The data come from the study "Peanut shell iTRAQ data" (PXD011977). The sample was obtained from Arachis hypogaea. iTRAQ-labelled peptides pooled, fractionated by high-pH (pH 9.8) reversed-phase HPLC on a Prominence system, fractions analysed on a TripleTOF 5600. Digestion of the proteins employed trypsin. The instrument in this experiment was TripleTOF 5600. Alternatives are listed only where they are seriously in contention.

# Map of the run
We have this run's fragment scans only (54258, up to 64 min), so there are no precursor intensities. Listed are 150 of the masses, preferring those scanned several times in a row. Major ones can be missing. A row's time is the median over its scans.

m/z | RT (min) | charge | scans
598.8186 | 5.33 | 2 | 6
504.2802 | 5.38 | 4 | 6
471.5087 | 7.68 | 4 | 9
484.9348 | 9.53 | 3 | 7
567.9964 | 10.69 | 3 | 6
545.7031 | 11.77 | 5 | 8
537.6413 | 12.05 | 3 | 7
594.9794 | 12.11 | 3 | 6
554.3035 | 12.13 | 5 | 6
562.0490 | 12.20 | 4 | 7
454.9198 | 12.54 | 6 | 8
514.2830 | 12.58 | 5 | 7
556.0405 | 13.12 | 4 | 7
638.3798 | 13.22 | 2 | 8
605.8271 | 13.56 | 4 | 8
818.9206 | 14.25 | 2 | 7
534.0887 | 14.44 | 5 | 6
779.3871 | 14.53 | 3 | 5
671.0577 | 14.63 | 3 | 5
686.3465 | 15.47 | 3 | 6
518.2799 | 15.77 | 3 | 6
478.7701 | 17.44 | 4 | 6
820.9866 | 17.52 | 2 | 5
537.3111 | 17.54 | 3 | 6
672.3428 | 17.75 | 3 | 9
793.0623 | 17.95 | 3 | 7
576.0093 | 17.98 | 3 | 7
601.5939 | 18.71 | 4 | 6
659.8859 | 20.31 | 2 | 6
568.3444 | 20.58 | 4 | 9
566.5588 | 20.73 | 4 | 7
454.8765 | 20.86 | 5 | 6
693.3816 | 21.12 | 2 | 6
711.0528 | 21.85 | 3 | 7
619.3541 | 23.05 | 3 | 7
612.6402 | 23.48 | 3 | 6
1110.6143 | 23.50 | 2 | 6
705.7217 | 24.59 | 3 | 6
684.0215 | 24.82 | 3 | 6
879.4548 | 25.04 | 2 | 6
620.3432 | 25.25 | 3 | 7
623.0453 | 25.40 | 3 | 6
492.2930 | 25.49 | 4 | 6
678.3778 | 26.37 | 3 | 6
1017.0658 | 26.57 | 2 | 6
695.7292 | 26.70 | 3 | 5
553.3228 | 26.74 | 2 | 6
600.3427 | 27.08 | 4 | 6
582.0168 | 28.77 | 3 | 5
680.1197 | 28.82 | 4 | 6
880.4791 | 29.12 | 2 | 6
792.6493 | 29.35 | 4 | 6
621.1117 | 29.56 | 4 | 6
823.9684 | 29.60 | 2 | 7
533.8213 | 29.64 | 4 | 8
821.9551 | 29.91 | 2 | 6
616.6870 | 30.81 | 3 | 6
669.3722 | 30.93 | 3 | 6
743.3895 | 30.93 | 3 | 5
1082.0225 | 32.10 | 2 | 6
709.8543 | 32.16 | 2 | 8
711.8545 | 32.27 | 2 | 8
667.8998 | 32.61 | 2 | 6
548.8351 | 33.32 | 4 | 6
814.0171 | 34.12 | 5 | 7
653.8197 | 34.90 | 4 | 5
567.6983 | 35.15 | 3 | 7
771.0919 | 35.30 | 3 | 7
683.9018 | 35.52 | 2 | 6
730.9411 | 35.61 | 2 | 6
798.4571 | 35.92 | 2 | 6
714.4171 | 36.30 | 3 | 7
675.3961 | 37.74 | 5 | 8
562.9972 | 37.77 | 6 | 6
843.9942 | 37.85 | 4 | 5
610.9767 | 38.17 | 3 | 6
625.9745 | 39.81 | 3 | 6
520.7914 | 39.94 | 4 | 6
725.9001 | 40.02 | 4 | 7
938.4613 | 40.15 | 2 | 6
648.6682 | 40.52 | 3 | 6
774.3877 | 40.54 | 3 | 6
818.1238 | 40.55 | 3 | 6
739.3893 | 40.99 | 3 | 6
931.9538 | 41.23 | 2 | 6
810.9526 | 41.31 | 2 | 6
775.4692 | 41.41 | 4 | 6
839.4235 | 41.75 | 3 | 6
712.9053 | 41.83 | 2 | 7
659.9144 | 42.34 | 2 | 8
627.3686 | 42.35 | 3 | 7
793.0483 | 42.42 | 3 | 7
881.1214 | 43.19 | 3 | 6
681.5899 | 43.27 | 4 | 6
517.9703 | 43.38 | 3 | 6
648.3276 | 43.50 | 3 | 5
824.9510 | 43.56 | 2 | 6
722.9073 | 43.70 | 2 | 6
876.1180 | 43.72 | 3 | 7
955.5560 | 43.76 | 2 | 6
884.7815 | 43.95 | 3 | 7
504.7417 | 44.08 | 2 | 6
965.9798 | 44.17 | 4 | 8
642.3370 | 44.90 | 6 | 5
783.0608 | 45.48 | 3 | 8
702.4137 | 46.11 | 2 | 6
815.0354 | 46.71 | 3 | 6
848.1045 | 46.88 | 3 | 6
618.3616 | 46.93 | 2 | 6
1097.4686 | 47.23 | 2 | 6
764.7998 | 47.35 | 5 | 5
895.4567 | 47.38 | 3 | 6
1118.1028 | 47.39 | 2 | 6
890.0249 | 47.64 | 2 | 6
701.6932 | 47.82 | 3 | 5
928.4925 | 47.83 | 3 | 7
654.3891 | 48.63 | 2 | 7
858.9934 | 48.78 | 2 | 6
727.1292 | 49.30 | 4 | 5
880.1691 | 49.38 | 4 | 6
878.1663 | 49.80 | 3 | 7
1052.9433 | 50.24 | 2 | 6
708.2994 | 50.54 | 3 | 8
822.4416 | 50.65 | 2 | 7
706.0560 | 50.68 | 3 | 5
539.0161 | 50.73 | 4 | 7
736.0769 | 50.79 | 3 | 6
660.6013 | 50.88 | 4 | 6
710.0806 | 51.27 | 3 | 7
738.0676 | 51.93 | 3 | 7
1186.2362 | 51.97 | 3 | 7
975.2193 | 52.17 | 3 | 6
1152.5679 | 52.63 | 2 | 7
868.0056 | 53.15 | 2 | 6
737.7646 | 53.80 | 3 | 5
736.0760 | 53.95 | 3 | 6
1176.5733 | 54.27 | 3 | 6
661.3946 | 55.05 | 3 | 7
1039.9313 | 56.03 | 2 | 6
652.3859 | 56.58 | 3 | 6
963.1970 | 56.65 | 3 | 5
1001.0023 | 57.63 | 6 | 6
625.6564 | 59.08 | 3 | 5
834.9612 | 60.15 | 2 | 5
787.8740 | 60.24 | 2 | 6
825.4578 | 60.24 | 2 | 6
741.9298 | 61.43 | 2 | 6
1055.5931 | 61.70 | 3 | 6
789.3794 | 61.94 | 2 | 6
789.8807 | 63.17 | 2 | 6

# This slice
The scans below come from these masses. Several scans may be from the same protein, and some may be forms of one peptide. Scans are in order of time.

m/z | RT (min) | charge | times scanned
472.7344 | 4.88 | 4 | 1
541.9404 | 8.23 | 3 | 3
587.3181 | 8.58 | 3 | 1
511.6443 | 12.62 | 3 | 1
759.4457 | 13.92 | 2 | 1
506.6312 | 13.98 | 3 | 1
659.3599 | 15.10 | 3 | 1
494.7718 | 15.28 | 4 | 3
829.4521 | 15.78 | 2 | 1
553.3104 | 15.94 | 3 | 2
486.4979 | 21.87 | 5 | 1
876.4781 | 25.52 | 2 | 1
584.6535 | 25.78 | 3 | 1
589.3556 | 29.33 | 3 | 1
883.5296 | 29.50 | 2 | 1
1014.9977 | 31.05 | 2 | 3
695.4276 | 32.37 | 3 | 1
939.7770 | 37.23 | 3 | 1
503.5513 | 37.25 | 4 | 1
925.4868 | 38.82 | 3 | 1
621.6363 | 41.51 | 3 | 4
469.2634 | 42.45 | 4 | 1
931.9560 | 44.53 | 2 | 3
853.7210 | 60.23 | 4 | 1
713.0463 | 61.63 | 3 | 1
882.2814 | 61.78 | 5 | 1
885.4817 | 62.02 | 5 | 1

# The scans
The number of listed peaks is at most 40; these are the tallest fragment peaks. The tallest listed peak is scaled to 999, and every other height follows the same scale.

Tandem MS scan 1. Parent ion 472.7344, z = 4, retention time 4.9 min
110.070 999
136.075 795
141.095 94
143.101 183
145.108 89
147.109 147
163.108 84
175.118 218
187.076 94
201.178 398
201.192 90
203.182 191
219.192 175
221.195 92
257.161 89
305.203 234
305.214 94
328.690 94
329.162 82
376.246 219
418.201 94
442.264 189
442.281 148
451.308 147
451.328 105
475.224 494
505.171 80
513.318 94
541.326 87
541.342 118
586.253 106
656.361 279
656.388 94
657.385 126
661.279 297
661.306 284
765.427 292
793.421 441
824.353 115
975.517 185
Sequences that fit: {"(itraq8)-HVDHISAYGEGNER": "secure"}
What each peak is: 110.070: imm. H; 136.075: imm. Y; 475.224: y(4); 793.421: b(4); 661.279: y(6); 765.427: a(4); 656.361: b(3); 175.118: y(1); 442.264: b(1); 975.517: b(6)-H2O; 541.342: b(2); 824.353: y(7); 586.253: y(5)-H2O; 328.690: b(3)^2; 418.201: y(3)

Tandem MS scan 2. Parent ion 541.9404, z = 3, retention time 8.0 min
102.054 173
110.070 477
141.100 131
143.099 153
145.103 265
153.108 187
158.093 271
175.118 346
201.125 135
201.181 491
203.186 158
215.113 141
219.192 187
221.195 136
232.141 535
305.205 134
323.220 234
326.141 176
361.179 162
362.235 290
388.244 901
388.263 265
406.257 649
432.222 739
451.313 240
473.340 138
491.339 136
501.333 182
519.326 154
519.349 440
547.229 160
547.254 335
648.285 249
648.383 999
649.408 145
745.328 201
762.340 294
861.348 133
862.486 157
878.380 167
Sequences that fit: {"(itraq8)-TIEVN(deam)NTDAEGR": "secure"}
What each peak is: 648.383: b(3); 432.222: y(4); 406.257: b(1); 232.141: y(2); 519.349: b(2); 175.118: y(1); 547.254: y(5); 762.340: y(7); 158.093: y(1)-NH3; 648.285: y(6); 501.333: b(2)-H2O; 102.054: imm. E; 361.179: y(3); 862.486: b(5); 215.113: y(2)-NH3

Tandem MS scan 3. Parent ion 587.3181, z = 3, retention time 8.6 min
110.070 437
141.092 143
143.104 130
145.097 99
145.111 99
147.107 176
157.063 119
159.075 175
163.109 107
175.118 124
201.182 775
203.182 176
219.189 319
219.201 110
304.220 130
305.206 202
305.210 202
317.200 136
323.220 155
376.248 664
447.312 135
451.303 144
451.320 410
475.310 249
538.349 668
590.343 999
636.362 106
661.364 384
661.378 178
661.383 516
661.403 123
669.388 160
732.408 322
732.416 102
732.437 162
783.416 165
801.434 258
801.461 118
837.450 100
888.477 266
Sequences that fit: {"(itraq8)-AVDAASSANMSK(itraq8)": "secure"}
What each peak is: 590.343: b(3); 538.349: y(2); 376.248: b(1); 661.383: b(4); 451.320: y(1); 888.477: b(7)-H2O; 801.434: b(6)-H2O; 305.210: whole tag; 159.075: int. AS; 669.388: y(3); 732.416: b(5)

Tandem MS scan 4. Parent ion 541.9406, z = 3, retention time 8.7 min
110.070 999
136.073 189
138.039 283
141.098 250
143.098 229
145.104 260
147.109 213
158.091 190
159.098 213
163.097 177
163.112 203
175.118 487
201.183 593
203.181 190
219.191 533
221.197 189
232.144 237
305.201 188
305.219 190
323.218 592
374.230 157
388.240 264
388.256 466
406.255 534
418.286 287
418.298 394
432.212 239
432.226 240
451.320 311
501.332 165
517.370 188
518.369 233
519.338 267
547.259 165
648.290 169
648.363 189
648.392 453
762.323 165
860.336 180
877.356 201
The same precursor as scan 2. The peaks in common include that scan's b(1), b(2), b(3), y(1), y(2), y(4), y(6) and y(7).
Sequences that fit: {"(itraq8)-TIEVN(deam)NTDAEGR": "favoured", "(itraq8)-TIEVNN(deam)TDAEGR": "outside chance"}
What each peak is for the first candidate: 406.255: b(1); 175.118: y(1); 648.392: b(3); 519.338: b(2); 432.226: y(4); 232.144: y(2); 877.356: y(8); 158.091: y(1)-NH3; 860.336: y(8)-NH3; 648.290: y(6); 762.323: y(7); 501.332: b(2)-H2O

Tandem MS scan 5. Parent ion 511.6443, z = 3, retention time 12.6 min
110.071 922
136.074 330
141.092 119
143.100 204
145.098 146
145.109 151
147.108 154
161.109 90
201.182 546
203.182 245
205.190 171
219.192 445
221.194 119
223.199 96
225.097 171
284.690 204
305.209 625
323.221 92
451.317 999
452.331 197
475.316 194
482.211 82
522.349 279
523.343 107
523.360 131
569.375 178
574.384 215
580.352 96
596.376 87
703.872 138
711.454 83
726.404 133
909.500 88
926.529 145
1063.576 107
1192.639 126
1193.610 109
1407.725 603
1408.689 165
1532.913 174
Sequences that fit: {"(itraq8)-LGVHLEEK(itraq8)": "probable"}
What each peak is: 451.317: y(1); 110.071: imm. H; 305.209: whole tag; 574.384: b(3); 475.316: b(2); 1532.913: prec

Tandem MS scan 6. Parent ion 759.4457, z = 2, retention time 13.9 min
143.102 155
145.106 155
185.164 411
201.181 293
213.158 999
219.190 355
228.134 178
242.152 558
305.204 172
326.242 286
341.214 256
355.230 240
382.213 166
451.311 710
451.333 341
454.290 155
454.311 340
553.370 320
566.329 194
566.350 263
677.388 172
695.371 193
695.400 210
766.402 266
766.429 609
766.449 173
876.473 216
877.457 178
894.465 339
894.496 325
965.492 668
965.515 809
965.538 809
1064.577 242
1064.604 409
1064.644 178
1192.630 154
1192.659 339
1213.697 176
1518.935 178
Sequences that fit: {"VLIQVAQAEDK(itraq8)": "secure"}
What each peak is: 213.158: b(2); 965.515: y(6); 451.311: y(1); 766.429: y(4); 242.152: int. IQ; 185.164: a(2); 454.311: b(4); 1192.659: y(8); 894.496: y(5); 553.370: b(5); 326.242: b(3); 566.350: y(2); 1064.577: y(7); 876.473: y(5)-H2O; 695.400: y(3); 228.134: int. QV; 877.457: y(5)-NH3; 677.388: y(3)-H2O

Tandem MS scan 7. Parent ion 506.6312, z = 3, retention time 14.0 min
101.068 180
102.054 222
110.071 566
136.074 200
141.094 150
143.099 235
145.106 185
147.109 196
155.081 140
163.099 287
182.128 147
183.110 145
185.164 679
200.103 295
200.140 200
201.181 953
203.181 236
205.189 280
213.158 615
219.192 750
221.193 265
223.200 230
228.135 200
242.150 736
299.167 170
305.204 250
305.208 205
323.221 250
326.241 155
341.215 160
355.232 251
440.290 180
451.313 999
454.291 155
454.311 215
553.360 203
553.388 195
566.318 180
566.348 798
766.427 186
Same neutral mass as scan 6, in a different charge state and at about the same time. Shared peaks include scan 6's b(2), b(3), b(4), y(1), y(2) and y(4).
Sequences that fit: {"VLIQVAQAEDK(itraq8)": "secure"}
What each peak is: 451.313: y(1); 566.348: y(2); 185.164: a(2); 213.158: b(2); 355.232: int. LIQ; 102.054: imm. E; 454.311: b(4); 766.427: y(4); 341.215: int. IQV; 326.241: b(3)

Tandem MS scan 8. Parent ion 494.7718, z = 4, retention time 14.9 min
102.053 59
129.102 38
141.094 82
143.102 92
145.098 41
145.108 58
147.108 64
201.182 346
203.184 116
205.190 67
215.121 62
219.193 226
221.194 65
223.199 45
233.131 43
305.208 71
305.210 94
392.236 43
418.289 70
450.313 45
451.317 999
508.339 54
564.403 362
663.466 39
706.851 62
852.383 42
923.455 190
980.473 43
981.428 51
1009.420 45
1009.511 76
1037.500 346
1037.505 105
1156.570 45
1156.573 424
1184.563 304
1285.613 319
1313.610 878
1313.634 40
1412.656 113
Sequences that fit: {"(itraq8)-SMREDGGFEVIK(itraq8)": "secure"}
What each peak is: 451.317: y(1); 1313.610: b(9); 564.403: y(2); 1037.500: b(7); 1285.613: a(9); 1184.563: b(8); 923.455: b(5); 1412.656: b(10); 305.210: whole tag; 706.851: b(10)^2; 1156.570: a(8); 980.473: b(6); 663.466: y(3)

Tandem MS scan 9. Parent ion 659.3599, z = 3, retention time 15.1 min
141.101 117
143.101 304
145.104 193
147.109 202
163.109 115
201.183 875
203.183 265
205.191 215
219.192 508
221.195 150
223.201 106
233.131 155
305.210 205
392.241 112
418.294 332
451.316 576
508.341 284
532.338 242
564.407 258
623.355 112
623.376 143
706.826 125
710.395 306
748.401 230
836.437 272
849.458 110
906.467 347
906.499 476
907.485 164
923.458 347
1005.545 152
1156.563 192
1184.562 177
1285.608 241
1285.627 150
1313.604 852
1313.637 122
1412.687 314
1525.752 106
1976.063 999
Sequences that fit: {"(itraq8)-LNTDTGVM(ox)LSDGK(itraq8) with an M+1 precursor": "probable", "(itraq8)-SMREDGGFEVIK(itraq8)": "outside chance"}
What each peak is for the first candidate: 451.316: y(1); 418.294: b(1); 710.395: y(4); 508.341: y(2); 532.338: b(2); 748.401: b(4); 305.210: whole tag; 1005.545: b(7); 849.458: b(5)

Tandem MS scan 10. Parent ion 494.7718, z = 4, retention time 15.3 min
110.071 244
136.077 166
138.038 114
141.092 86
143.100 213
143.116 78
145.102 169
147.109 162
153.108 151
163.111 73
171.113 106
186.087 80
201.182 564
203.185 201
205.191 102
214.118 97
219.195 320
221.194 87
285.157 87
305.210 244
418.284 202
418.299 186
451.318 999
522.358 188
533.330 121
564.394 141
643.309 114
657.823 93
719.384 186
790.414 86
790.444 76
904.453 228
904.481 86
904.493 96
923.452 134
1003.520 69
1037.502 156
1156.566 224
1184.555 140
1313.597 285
The same precursor as scan 8 and at about the same time. Recurring here: scan 8's b(5), b(7), b(8), b(9), y(1) and y(2).
Sequences that fit: {"(itraq8)-SMREDGGFEVIK(itraq8)": "secure"}
What each peak is: 451.318: y(1); 1313.597: b(9); 305.210: whole tag; 1156.566: a(8); 1037.502: b(7); 564.394: y(2); 1184.555: b(8); 923.452: b(5); 790.414: b(4)-H2O

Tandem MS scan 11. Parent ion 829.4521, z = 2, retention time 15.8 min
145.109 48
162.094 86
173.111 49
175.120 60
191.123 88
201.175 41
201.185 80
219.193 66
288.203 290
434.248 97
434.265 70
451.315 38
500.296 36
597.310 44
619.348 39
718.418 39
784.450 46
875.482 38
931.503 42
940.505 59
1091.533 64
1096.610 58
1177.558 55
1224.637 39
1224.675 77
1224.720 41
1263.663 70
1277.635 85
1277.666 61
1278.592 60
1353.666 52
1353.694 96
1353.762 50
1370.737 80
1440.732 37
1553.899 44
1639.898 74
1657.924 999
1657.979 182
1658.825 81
Sequences that fit: {"(itraq8)-EGAGVGVGINPDIR": "favoured"}
What each peak is: 1657.924: prec; 288.203: y(2); 434.248: b(1); 1353.694: b(12)-NH3; 1370.737: b(12); 1224.675: y(13); 175.120: y(1); 940.505: y(9); 1096.610: y(11); 597.310: y(5)-NH3; 931.503: b(8)

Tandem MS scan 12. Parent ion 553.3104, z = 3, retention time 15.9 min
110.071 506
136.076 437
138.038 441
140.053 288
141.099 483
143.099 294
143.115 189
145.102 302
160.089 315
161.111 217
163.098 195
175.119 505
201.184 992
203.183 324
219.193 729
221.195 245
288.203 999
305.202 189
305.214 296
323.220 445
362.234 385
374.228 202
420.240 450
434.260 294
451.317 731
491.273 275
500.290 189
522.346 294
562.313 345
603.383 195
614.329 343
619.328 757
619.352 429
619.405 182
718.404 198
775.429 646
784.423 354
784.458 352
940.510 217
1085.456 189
Sequences that fit: {"(itraq8)-EGAGVGVGINPDIR": "secure"}
What each peak is: 288.203: y(2); 619.328: b(4); 775.429: b(6); 175.119: y(1); 784.423: y(7); 562.313: b(3); 614.329: y(5); 305.214: whole tag; 434.260: b(1); 491.273: b(2); 940.510: y(9); 718.404: b(5); 500.290: y(4)

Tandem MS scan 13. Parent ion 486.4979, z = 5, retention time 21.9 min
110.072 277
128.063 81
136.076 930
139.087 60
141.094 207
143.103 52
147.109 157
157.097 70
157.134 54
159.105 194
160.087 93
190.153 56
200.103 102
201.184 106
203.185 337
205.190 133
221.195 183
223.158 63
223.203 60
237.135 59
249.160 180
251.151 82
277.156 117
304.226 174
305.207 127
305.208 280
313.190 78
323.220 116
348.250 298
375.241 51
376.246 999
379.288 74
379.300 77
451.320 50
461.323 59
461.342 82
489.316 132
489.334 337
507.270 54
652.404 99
Sequences that fit: no confident match

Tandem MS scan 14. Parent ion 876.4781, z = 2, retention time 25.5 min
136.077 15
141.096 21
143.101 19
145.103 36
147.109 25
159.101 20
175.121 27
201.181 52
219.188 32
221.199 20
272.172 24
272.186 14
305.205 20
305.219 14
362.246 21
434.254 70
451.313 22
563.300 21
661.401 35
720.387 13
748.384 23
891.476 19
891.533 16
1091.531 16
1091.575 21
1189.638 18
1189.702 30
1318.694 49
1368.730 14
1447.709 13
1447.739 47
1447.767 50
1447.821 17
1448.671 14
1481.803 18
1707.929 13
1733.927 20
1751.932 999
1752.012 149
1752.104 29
Sequences that fit: {"(itraq8)-EEGQITELYIPR": "secure"}
What each peak is: 434.254: b(1); 1318.694: y(11); 661.401: y(5); 175.121: y(1); 272.172: y(2); 748.384: b(4); 563.300: b(2); 891.476: y(7); 1189.638: y(10); 1091.531: b(7); 136.077: imm. Y

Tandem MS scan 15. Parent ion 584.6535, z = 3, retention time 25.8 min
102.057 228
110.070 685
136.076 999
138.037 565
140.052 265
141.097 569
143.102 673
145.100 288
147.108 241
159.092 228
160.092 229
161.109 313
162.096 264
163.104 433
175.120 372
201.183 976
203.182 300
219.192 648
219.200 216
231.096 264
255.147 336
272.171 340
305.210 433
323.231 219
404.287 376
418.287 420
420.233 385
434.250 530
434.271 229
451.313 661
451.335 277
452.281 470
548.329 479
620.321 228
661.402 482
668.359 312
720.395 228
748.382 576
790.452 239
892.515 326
The same neutral mass as scan 14, at another charge and at about the same time. Recurring here: that scan's b(1), b(4), y(1), y(2) and y(5).
Sequences that fit: {"(itraq8)-EEGQITELYIPR": "secure"}
What each peak is: 136.076: imm. Y; 748.382: b(4); 434.250: b(1); 661.402: y(5); 548.329: y(4); 175.120: y(1); 272.171: y(2); 255.147: y(2)-NH3; 790.452: y(6); 102.057: imm. E; 620.321: b(3)

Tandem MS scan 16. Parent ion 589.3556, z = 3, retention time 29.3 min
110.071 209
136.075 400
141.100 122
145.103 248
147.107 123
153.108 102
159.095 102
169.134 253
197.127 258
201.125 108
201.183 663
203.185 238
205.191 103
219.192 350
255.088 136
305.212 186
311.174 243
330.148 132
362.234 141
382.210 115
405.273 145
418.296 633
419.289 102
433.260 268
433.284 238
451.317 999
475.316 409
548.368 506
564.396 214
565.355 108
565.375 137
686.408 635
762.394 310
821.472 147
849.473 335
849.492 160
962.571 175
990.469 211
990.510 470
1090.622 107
Sequences that fit: {"(itraq8)-GAVDDIDLVIK(itraq8)": "uncertain", "(itraq8)-GAVDDLDLVIK(itraq8)": "uncertain"}
What each peak is for the first candidate: 451.317: y(1); 990.510: b(7); 762.394: b(5); 564.396: y(2); 305.212: whole tag; 405.273: a(2); 362.234: b(1)

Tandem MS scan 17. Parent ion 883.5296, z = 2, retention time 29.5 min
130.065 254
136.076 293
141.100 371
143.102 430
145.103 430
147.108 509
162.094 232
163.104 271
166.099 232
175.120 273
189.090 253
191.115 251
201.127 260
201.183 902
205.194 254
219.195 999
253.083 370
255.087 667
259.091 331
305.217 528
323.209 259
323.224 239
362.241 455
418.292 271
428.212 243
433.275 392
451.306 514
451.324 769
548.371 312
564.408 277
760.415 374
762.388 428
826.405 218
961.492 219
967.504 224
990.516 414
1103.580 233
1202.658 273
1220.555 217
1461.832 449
Sequences that fit: {"(itraq8)-GAVDDIDLVIK(itraq8)": "uncertain", "(itraq8)-GAVDDLDLVIK(itraq8)": "uncertain"}
What each peak is for the first candidate: 451.324: y(1); 305.217: whole tag; 362.241: b(1); 762.388: b(5); 990.516: b(7); 433.275: b(2); 564.408: y(2); 1202.658: b(9); 1103.580: b(8)

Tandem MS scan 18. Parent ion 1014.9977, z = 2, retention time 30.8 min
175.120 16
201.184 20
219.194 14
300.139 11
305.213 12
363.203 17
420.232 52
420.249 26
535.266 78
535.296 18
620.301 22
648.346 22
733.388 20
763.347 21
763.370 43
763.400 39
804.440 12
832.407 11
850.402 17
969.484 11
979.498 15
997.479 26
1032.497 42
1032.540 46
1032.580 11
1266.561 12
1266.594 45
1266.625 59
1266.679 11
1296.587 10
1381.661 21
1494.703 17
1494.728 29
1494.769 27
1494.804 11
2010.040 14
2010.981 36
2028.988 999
Sequences that fit: {"(itraq8)-DDLDSFPMAIQESTR": "secure"}
What each peak is: 2028.988: prec; 535.266: b(2); 1266.625: y(11); 420.232: b(1); 763.370: b(4); 1032.497: y(9); 1494.728: y(13); 997.479: b(6); 648.346: b(3); 620.301: y(5); 1381.661: y(12); 733.388: y(6); 850.402: b(5); 363.203: y(3); 175.120: y(1); 305.213: whole tag; 969.484: a(6); 300.139: int. PMA; 832.407: b(5)-H2O; 1296.587: b(9)

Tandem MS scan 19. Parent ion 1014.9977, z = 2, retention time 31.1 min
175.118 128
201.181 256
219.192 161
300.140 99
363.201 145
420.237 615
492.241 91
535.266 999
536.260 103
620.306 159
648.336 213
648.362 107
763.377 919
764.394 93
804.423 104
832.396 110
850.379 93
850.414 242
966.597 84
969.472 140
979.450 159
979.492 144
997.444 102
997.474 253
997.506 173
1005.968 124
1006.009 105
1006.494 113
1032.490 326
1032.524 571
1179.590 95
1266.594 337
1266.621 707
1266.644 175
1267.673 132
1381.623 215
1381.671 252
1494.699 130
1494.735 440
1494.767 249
The same precursor as scan 18 and at about the same time. Recurring here: that scan's b(4), b(5), b(6), y(1), y(3), y(5), y(11) and y(13).
Sequences that fit: {"(itraq8)-DDLDSFPMAIQESTR": "secure"}
What each peak is: 535.266: b(2); 763.377: b(4); 1266.621: y(11); 420.237: b(1); 1032.524: y(9); 1494.735: y(13); 997.474: b(6); 850.414: b(5); 1381.623: y(12); 979.450: b(6)-H2O; 620.306: y(5); 363.201: y(3); 175.118: y(1); 1006.494: prec-NH3^2; 832.396: b(5)-H2O; 648.362: b(3); 1006.009: prec-H2O^2; 804.423: y(7); 300.140: int. PMA; 1179.590: y(10); 492.241: y(4)

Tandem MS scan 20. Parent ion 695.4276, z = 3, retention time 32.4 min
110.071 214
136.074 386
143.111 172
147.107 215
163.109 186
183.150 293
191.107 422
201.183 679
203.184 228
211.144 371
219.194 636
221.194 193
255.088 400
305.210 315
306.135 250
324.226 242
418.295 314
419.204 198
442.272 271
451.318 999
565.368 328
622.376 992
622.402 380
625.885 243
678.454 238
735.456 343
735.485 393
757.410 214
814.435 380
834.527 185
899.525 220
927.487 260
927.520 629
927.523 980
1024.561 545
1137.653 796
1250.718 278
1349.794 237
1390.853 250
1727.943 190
Sequences that fit: {"(itraq8)-HSLN(deam)GIPLLVLGNK(itraq8)": "probable"}
What each peak is: 451.318: y(1); 622.376: y(3); 1137.653: b(8); 927.520: b(6); 1024.561: b(7); 814.435: b(5); 211.144: int. IP; 735.456: y(4); 565.368: y(2); 305.210: whole tag; 183.150: int. IP-CO; 1250.718: b(9); 442.272: b(1); 625.885: b(9)^2; 324.226: int. IPL; 1349.794: b(10); 899.525: a(6); 110.071: imm. H; 757.410: b(4); 834.527: y(5)

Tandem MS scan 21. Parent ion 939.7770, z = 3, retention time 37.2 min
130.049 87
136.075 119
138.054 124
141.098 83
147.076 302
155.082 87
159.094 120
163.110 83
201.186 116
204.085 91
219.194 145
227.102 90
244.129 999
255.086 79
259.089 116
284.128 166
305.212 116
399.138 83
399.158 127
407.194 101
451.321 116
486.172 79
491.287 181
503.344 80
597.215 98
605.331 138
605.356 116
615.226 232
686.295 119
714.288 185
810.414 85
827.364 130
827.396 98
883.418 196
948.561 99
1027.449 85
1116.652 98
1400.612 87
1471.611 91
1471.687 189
Sequences that fit: {"(itraq8)-WNYDGSSTGQAPGEDSEVILYPQ": "probable"}
What each peak is: 244.129: y(2); 147.076: y(1); 615.226: int. PGEDSE; 883.418: b(4); 1471.687: b(11); 491.287: b(1); 605.331: b(2); 159.094: imm. W; 136.075: imm. Y; 305.212: whole tag; 407.194: y(3); 227.102: y(2)-NH3; 155.082: int. PG; 1400.612: b(10); 130.049: y(1)-NH3

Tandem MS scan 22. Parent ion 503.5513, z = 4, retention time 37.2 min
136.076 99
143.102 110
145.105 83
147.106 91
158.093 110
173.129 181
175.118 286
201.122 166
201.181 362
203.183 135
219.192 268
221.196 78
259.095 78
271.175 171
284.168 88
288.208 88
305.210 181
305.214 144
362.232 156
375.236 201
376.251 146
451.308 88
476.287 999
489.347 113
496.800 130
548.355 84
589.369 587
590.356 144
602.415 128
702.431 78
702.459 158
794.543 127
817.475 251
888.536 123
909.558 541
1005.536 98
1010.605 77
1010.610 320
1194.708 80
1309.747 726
Sequences that fit: {"(itraq8)-GK(itraq8)DTIADIITSIR": "secure"}
What each peak is: 476.287: y(4); 1309.747: b(7); 589.369: y(5); 909.558: b(3); 1010.610: b(4); 175.118: y(1); 817.475: y(7); 375.236: y(3); 173.129: int. SI-CO; 271.175: y(2)-NH3; 201.122: int. SI; 702.459: y(6); 362.232: b(1); 305.214: whole tag; 496.800: b(4)-H2O^2; 794.543: b(2); 158.093: y(1)-NH3; 288.208: y(2); 1194.708: b(6)

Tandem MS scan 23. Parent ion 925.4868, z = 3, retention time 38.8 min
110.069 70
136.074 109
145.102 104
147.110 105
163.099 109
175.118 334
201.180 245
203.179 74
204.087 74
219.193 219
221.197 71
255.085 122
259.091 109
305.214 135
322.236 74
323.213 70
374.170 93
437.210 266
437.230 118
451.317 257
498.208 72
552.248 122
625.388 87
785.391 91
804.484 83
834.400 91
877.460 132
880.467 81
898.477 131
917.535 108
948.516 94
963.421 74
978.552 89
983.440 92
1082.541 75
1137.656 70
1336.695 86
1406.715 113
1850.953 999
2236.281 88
Sequences that fit: {"(itraq8)-IQAEMAEEEAPFEVSALSSK(itraq8)": "uncertain"}
What each peak is: 451.317: y(1); 305.214: whole tag; 877.460: b(5); 948.516: b(6); 625.388: y(3)

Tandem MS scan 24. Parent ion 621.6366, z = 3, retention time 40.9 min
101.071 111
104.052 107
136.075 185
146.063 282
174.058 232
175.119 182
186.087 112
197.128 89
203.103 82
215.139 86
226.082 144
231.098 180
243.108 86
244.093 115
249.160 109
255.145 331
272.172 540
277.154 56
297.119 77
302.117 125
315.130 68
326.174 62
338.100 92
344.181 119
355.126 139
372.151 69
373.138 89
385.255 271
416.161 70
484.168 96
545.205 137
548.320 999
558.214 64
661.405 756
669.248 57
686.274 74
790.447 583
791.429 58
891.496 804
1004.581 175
Relative to scan 14, the neutral mass is about 110.95 Da heavier. Recurring here: that scan's y(1), y(2), y(5) and y(7). Shifted by that mass: that scan's b(1) to 545.205 (b(4) here).
Sequences that fit: {"(ac)-MQNEEGQITELYIPR": "secure"}
What each peak is: 548.320: y(4); 891.496: y(7); 661.405: y(5); 790.447: y(6); 272.172: y(2); 255.145: y(2)-NH3; 146.063: a(1); 385.255: y(3); 174.058: b(1); 136.075: imm. Y; 175.119: y(1); 231.098: int. TE; 1004.581: y(8); 226.082: int. NE-H2O; 355.126: int. NEE-H2O; 545.205: b(4); 302.117: b(2); 344.181: int. ITE; 244.093: int. NE; 186.087: int. GQ; 101.071: imm. Q; 249.160: int. LY-CO; 104.052: imm. M; 197.128: int. IT-H2O; 373.138: int. NEE; 215.139: int. IT; 243.108: int. QN; 203.103: int. TE-CO; 297.119: int. EGQ-H2O; 416.161: b(3); 372.151: int. QNE; 315.130: int. EGQ; 326.174: int. ITE-H2O; 277.154: int. LY

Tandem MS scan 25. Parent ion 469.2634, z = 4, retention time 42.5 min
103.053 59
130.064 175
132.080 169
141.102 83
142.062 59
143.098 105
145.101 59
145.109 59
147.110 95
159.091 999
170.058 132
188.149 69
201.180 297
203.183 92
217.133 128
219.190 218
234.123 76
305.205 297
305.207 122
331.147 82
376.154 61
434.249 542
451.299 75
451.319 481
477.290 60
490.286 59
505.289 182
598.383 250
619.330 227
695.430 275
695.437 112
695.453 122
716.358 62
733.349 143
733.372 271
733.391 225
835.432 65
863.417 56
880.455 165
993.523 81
Sequences that fit: {"(itraq8)-EANNFLWPFK(itraq8)": "secure"}
What each peak is: 159.091: imm. W; 434.249: b(1); 451.319: y(1); 733.372: b(4); 598.383: y(2); 619.330: b(3); 505.289: b(2); 695.437: y(3); 993.523: b(6); 477.290: a(2); 863.417: b(5)-NH3

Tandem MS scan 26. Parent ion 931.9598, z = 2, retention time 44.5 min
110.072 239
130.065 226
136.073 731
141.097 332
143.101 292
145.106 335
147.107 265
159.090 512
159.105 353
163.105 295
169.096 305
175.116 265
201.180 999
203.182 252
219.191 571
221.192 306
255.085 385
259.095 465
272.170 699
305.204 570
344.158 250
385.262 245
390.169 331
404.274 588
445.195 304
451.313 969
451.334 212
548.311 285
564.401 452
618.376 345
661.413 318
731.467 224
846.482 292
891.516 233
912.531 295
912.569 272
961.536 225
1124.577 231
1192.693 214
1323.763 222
Same neutral mass as scan 24, at another charge, but 4 min later. Shared peaks include that scan's y(1), y(2), y(3), y(4) and y(5).
Sequences that fit: {"(ac)-MQNEEGQITELYIPR": "probable"}
What each peak is: 136.073: imm. Y; 272.170: y(2); 661.413: y(5); 548.311: y(4); 175.116: y(1); 385.262: y(3)

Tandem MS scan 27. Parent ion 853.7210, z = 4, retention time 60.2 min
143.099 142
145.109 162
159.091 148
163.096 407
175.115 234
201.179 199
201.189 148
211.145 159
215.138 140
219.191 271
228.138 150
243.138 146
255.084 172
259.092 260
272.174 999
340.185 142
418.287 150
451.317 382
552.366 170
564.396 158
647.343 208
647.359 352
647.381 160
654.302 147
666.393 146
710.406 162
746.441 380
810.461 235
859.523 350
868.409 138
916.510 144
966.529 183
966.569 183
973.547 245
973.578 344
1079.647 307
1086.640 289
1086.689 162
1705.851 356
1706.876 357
Sequences that fit: {"(itraq8)-DLNVLNLFDAVIISSEVGYEK(itraq8)PDPR": "probable"}
What each peak is: 272.174: y(2); 746.441: b(4); 647.359: b(3); 859.523: b(5); 1086.640: b(7); 973.547: b(6)

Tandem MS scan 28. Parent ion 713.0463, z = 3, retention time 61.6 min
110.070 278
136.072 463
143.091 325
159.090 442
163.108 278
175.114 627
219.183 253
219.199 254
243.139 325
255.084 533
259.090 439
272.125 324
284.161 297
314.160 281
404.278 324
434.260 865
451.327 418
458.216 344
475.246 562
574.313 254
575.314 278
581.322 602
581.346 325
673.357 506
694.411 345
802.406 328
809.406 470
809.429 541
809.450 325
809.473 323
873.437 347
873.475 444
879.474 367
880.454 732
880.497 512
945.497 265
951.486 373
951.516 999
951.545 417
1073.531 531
Sequences that fit: {"(itraq8)-EFLDAAIEAAEVVWNR": "secure"}
What each peak is: 951.516: b(6); 434.260: b(1); 581.322: b(2); 475.246: y(3); 809.429: b(4); 1073.531: y(9); 873.475: y(7); 159.090: imm. W; 694.411: b(3); 458.216: y(3)-NH3; 802.406: y(6); 272.125: int. EAA; 574.313: y(4)

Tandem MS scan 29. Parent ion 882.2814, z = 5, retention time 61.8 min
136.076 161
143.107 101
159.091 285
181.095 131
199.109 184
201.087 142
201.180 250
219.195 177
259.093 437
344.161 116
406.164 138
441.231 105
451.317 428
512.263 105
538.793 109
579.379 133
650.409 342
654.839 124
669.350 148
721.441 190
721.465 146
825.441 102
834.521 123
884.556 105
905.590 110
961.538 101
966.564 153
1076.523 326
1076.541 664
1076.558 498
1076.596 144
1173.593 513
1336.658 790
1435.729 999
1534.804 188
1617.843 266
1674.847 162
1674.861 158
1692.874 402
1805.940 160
Sequences that fit: {"(itraq8)-RPASNMDPYVVTGLLAETTLLWEPTLEAEALAAQK(itraq8)": "probable"}
What each peak is: 1435.729: b(10); 1336.658: b(9); 1076.541: b(7); 1173.593: b(8); 451.317: y(1); 1692.874: b(13); 650.409: y(3); 159.091: imm. W; 1617.843: b(12)-H2O; 721.441: y(4); 1534.804: b(11); 199.109: int. PT; 136.076: imm. Y; 1805.940: b(14); 1674.861: b(13)-H2O; 201.087: int. AE; 579.379: y(2); 181.095: int. PT-H2O; 834.521: y(5); 441.231: int. EPTL

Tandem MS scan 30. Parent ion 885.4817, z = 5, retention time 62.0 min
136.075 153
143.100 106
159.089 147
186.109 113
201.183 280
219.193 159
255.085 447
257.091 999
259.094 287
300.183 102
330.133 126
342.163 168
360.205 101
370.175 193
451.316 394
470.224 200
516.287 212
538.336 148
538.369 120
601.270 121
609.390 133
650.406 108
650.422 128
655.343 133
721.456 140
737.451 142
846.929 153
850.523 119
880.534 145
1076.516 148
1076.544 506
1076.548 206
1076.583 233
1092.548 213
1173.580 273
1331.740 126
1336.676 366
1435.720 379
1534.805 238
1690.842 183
Relative to scan 29, the neutral mass is about 16.00 Da heavier. Recurring here: scan 29's b(7), b(8), b(9), b(10), b(11), y(1), y(3) and y(4).
Sequences that fit: {"(itraq8)-RPASNMDPYVVTGLLAETTLLW(ox)EPTLEAEALAAQK(itraq8)": "favoured", "(itraq8)-RPASNM(ox)DPYVVTGLLAETTLLWEPTLEAEALAAQK(itraq8)": "outside chance", "(itraq8)-RPASNMDPYVVTGLLAETTLLWEP(ox)TLEAEALAAQK(itraq8)": "outside chance"}
What each peak is for the first candidate: 1076.544: b(7); 451.316: y(1); 1435.720: b(10); 1336.676: b(9); 1173.580: b(8); 1534.805: b(11); 136.075: imm. Y; 846.929: b(13)^2; 159.089: imm. W; 721.456: y(4); 650.406: y(3)

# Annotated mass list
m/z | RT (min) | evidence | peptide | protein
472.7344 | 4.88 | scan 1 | (itraq8)-HVDHISAYGEGNER | Glutamine synthetase (A0A445DJX1)
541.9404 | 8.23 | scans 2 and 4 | (itraq8)-TIEVN(deam)NTDAEGR | Cytosol aminopeptidase domain-containing protein (A0A445EN18)
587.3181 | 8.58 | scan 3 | (itraq8)-AVDAASSANMSK(itraq8) | Vacuolar protein sorting-associated protein 54 C-terminal domain-containing protein (A0A445DUQ1)
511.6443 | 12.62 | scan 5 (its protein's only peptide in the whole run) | (itraq8)-LGVHLEEK(itraq8) | arginine--tRNA ligase (A0A444YC37) (rests on one peptide)
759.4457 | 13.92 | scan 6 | VLIQVAQAEDK(itraq8) | 20 kDa chaperonin, chloroplastic (A0A445DND4)
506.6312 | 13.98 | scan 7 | VLIQVAQAEDK(itraq8) | 20 kDa chaperonin, chloroplastic (A0A445DND4)
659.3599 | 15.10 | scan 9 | (itraq8)-LNTDTGVM(ox)LSDGK(itraq8) with an M+1 precursor | Alcohol dehydrogenase 1 (A0A444Y8L6)
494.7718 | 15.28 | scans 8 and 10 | (itraq8)-SMREDGGFEVIK(itraq8) | Glutamine synthetase (A0A445DJX1)
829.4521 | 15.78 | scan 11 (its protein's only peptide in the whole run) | (itraq8)-EGAGVGVGINPDIR (uncertain) | CDGSH iron-sulfur domain-containing protein NEET (A0A444XVY9), if the peptide is right (rests on one peptide)
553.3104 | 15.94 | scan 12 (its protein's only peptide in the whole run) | (itraq8)-EGAGVGVGINPDIR | CDGSH iron-sulfur domain-containing protein NEET (A0A444XVY9) (rests on one peptide)
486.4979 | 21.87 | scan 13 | unlabelled | -
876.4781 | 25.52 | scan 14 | (itraq8)-EEGQITELYIPR | 60S ribosomal protein (A0A444ZQS8)
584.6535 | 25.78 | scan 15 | (itraq8)-EEGQITELYIPR | 60S ribosomal protein (A0A444ZQS8)
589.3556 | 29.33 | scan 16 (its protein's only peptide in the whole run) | (itraq8)-GAVDDIDLVIK(itraq8) (I or L uncertain) | Serine decarboxylase (A0A445BDI5) (rests on one peptide)
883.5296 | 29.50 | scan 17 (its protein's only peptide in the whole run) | (itraq8)-GAVDDIDLVIK(itraq8) (I or L uncertain) | Serine decarboxylase (A0A445BDI5) (rests on one peptide)
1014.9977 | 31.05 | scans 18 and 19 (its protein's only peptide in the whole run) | (itraq8)-DDLDSFPMAIQESTR | Mitochondrial Rho GTPase (A0A445BKG6) (rests on one peptide)
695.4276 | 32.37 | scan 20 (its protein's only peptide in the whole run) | (itraq8)-HSLN(deam)GIPLLVLGNK(itraq8) | ADP-ribosylation factor-like protein (A0A6B9VFE2) (rests on one peptide)
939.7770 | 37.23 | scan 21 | (itraq8)-WNYDGSSTGQAPGEDSEVILYPQ | Glutamine synthetase (A0A445DJX1)
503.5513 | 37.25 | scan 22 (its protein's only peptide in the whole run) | (itraq8)-GK(itraq8)DTIADIITSIR | rps8 (rests on one peptide)
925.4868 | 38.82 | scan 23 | (itraq8)-IQAEMAEEEAPFEVSALSSK(itraq8) (uncertain) | 20 kDa chaperonin, chloroplastic (A0A445DND4), if the peptide is right
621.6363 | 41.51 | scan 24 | (ac)-MQNEEGQITELYIPR | 60S ribosomal protein (A0A444ZQS8)
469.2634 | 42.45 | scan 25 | (itraq8)-EANNFLWPFK(itraq8) | 60S ribosomal protein (A0A444ZQS8)
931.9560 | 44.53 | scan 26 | (ac)-MQNEEGQITELYIPR | 60S ribosomal protein (A0A444ZQS8)
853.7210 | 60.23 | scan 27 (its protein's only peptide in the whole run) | (itraq8)-DLNVLNLFDAVIISSEVGYEK(itraq8)PDPR | Haloacid dehalogenase-like hydrolase domain-containing protein 3 (A0A445D5K5) (rests on one peptide)
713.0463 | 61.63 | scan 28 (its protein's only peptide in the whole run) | (itraq8)-EFLDAAIEAAEVVWNR | LanC-like protein (A0A445A533) (rests on one peptide)
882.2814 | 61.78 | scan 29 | (itraq8)-RPASNMDPYVVTGLLAETTLLWEPTLEAEALAAQK(itraq8) | Glutamine synthetase (A0A445DJX1)
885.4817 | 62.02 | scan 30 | (itraq8)-RPASNMDPYVVTGLLAETTLLW(ox)EPTLEAEALAAQK(itraq8) (site uncertain) | Glutamine synthetase (A0A445DJX1)

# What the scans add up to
- Scans 1, 8, 10, 21, 29 and 30: 4 peptides of Glutamine synthetase (Ahy_A04g021317, A0A445DJX1). These scans cover residues 113-135, 316-327, 337-350 and 393-427 of its 842 residues.
- Scans 14, 15, 24, 25 and 26: 3 peptides of 60S ribosomal protein (Ahy_B04g073624, A0A444ZQS8). These scans cover residues 1-15 and 211-220 of its 256 residues.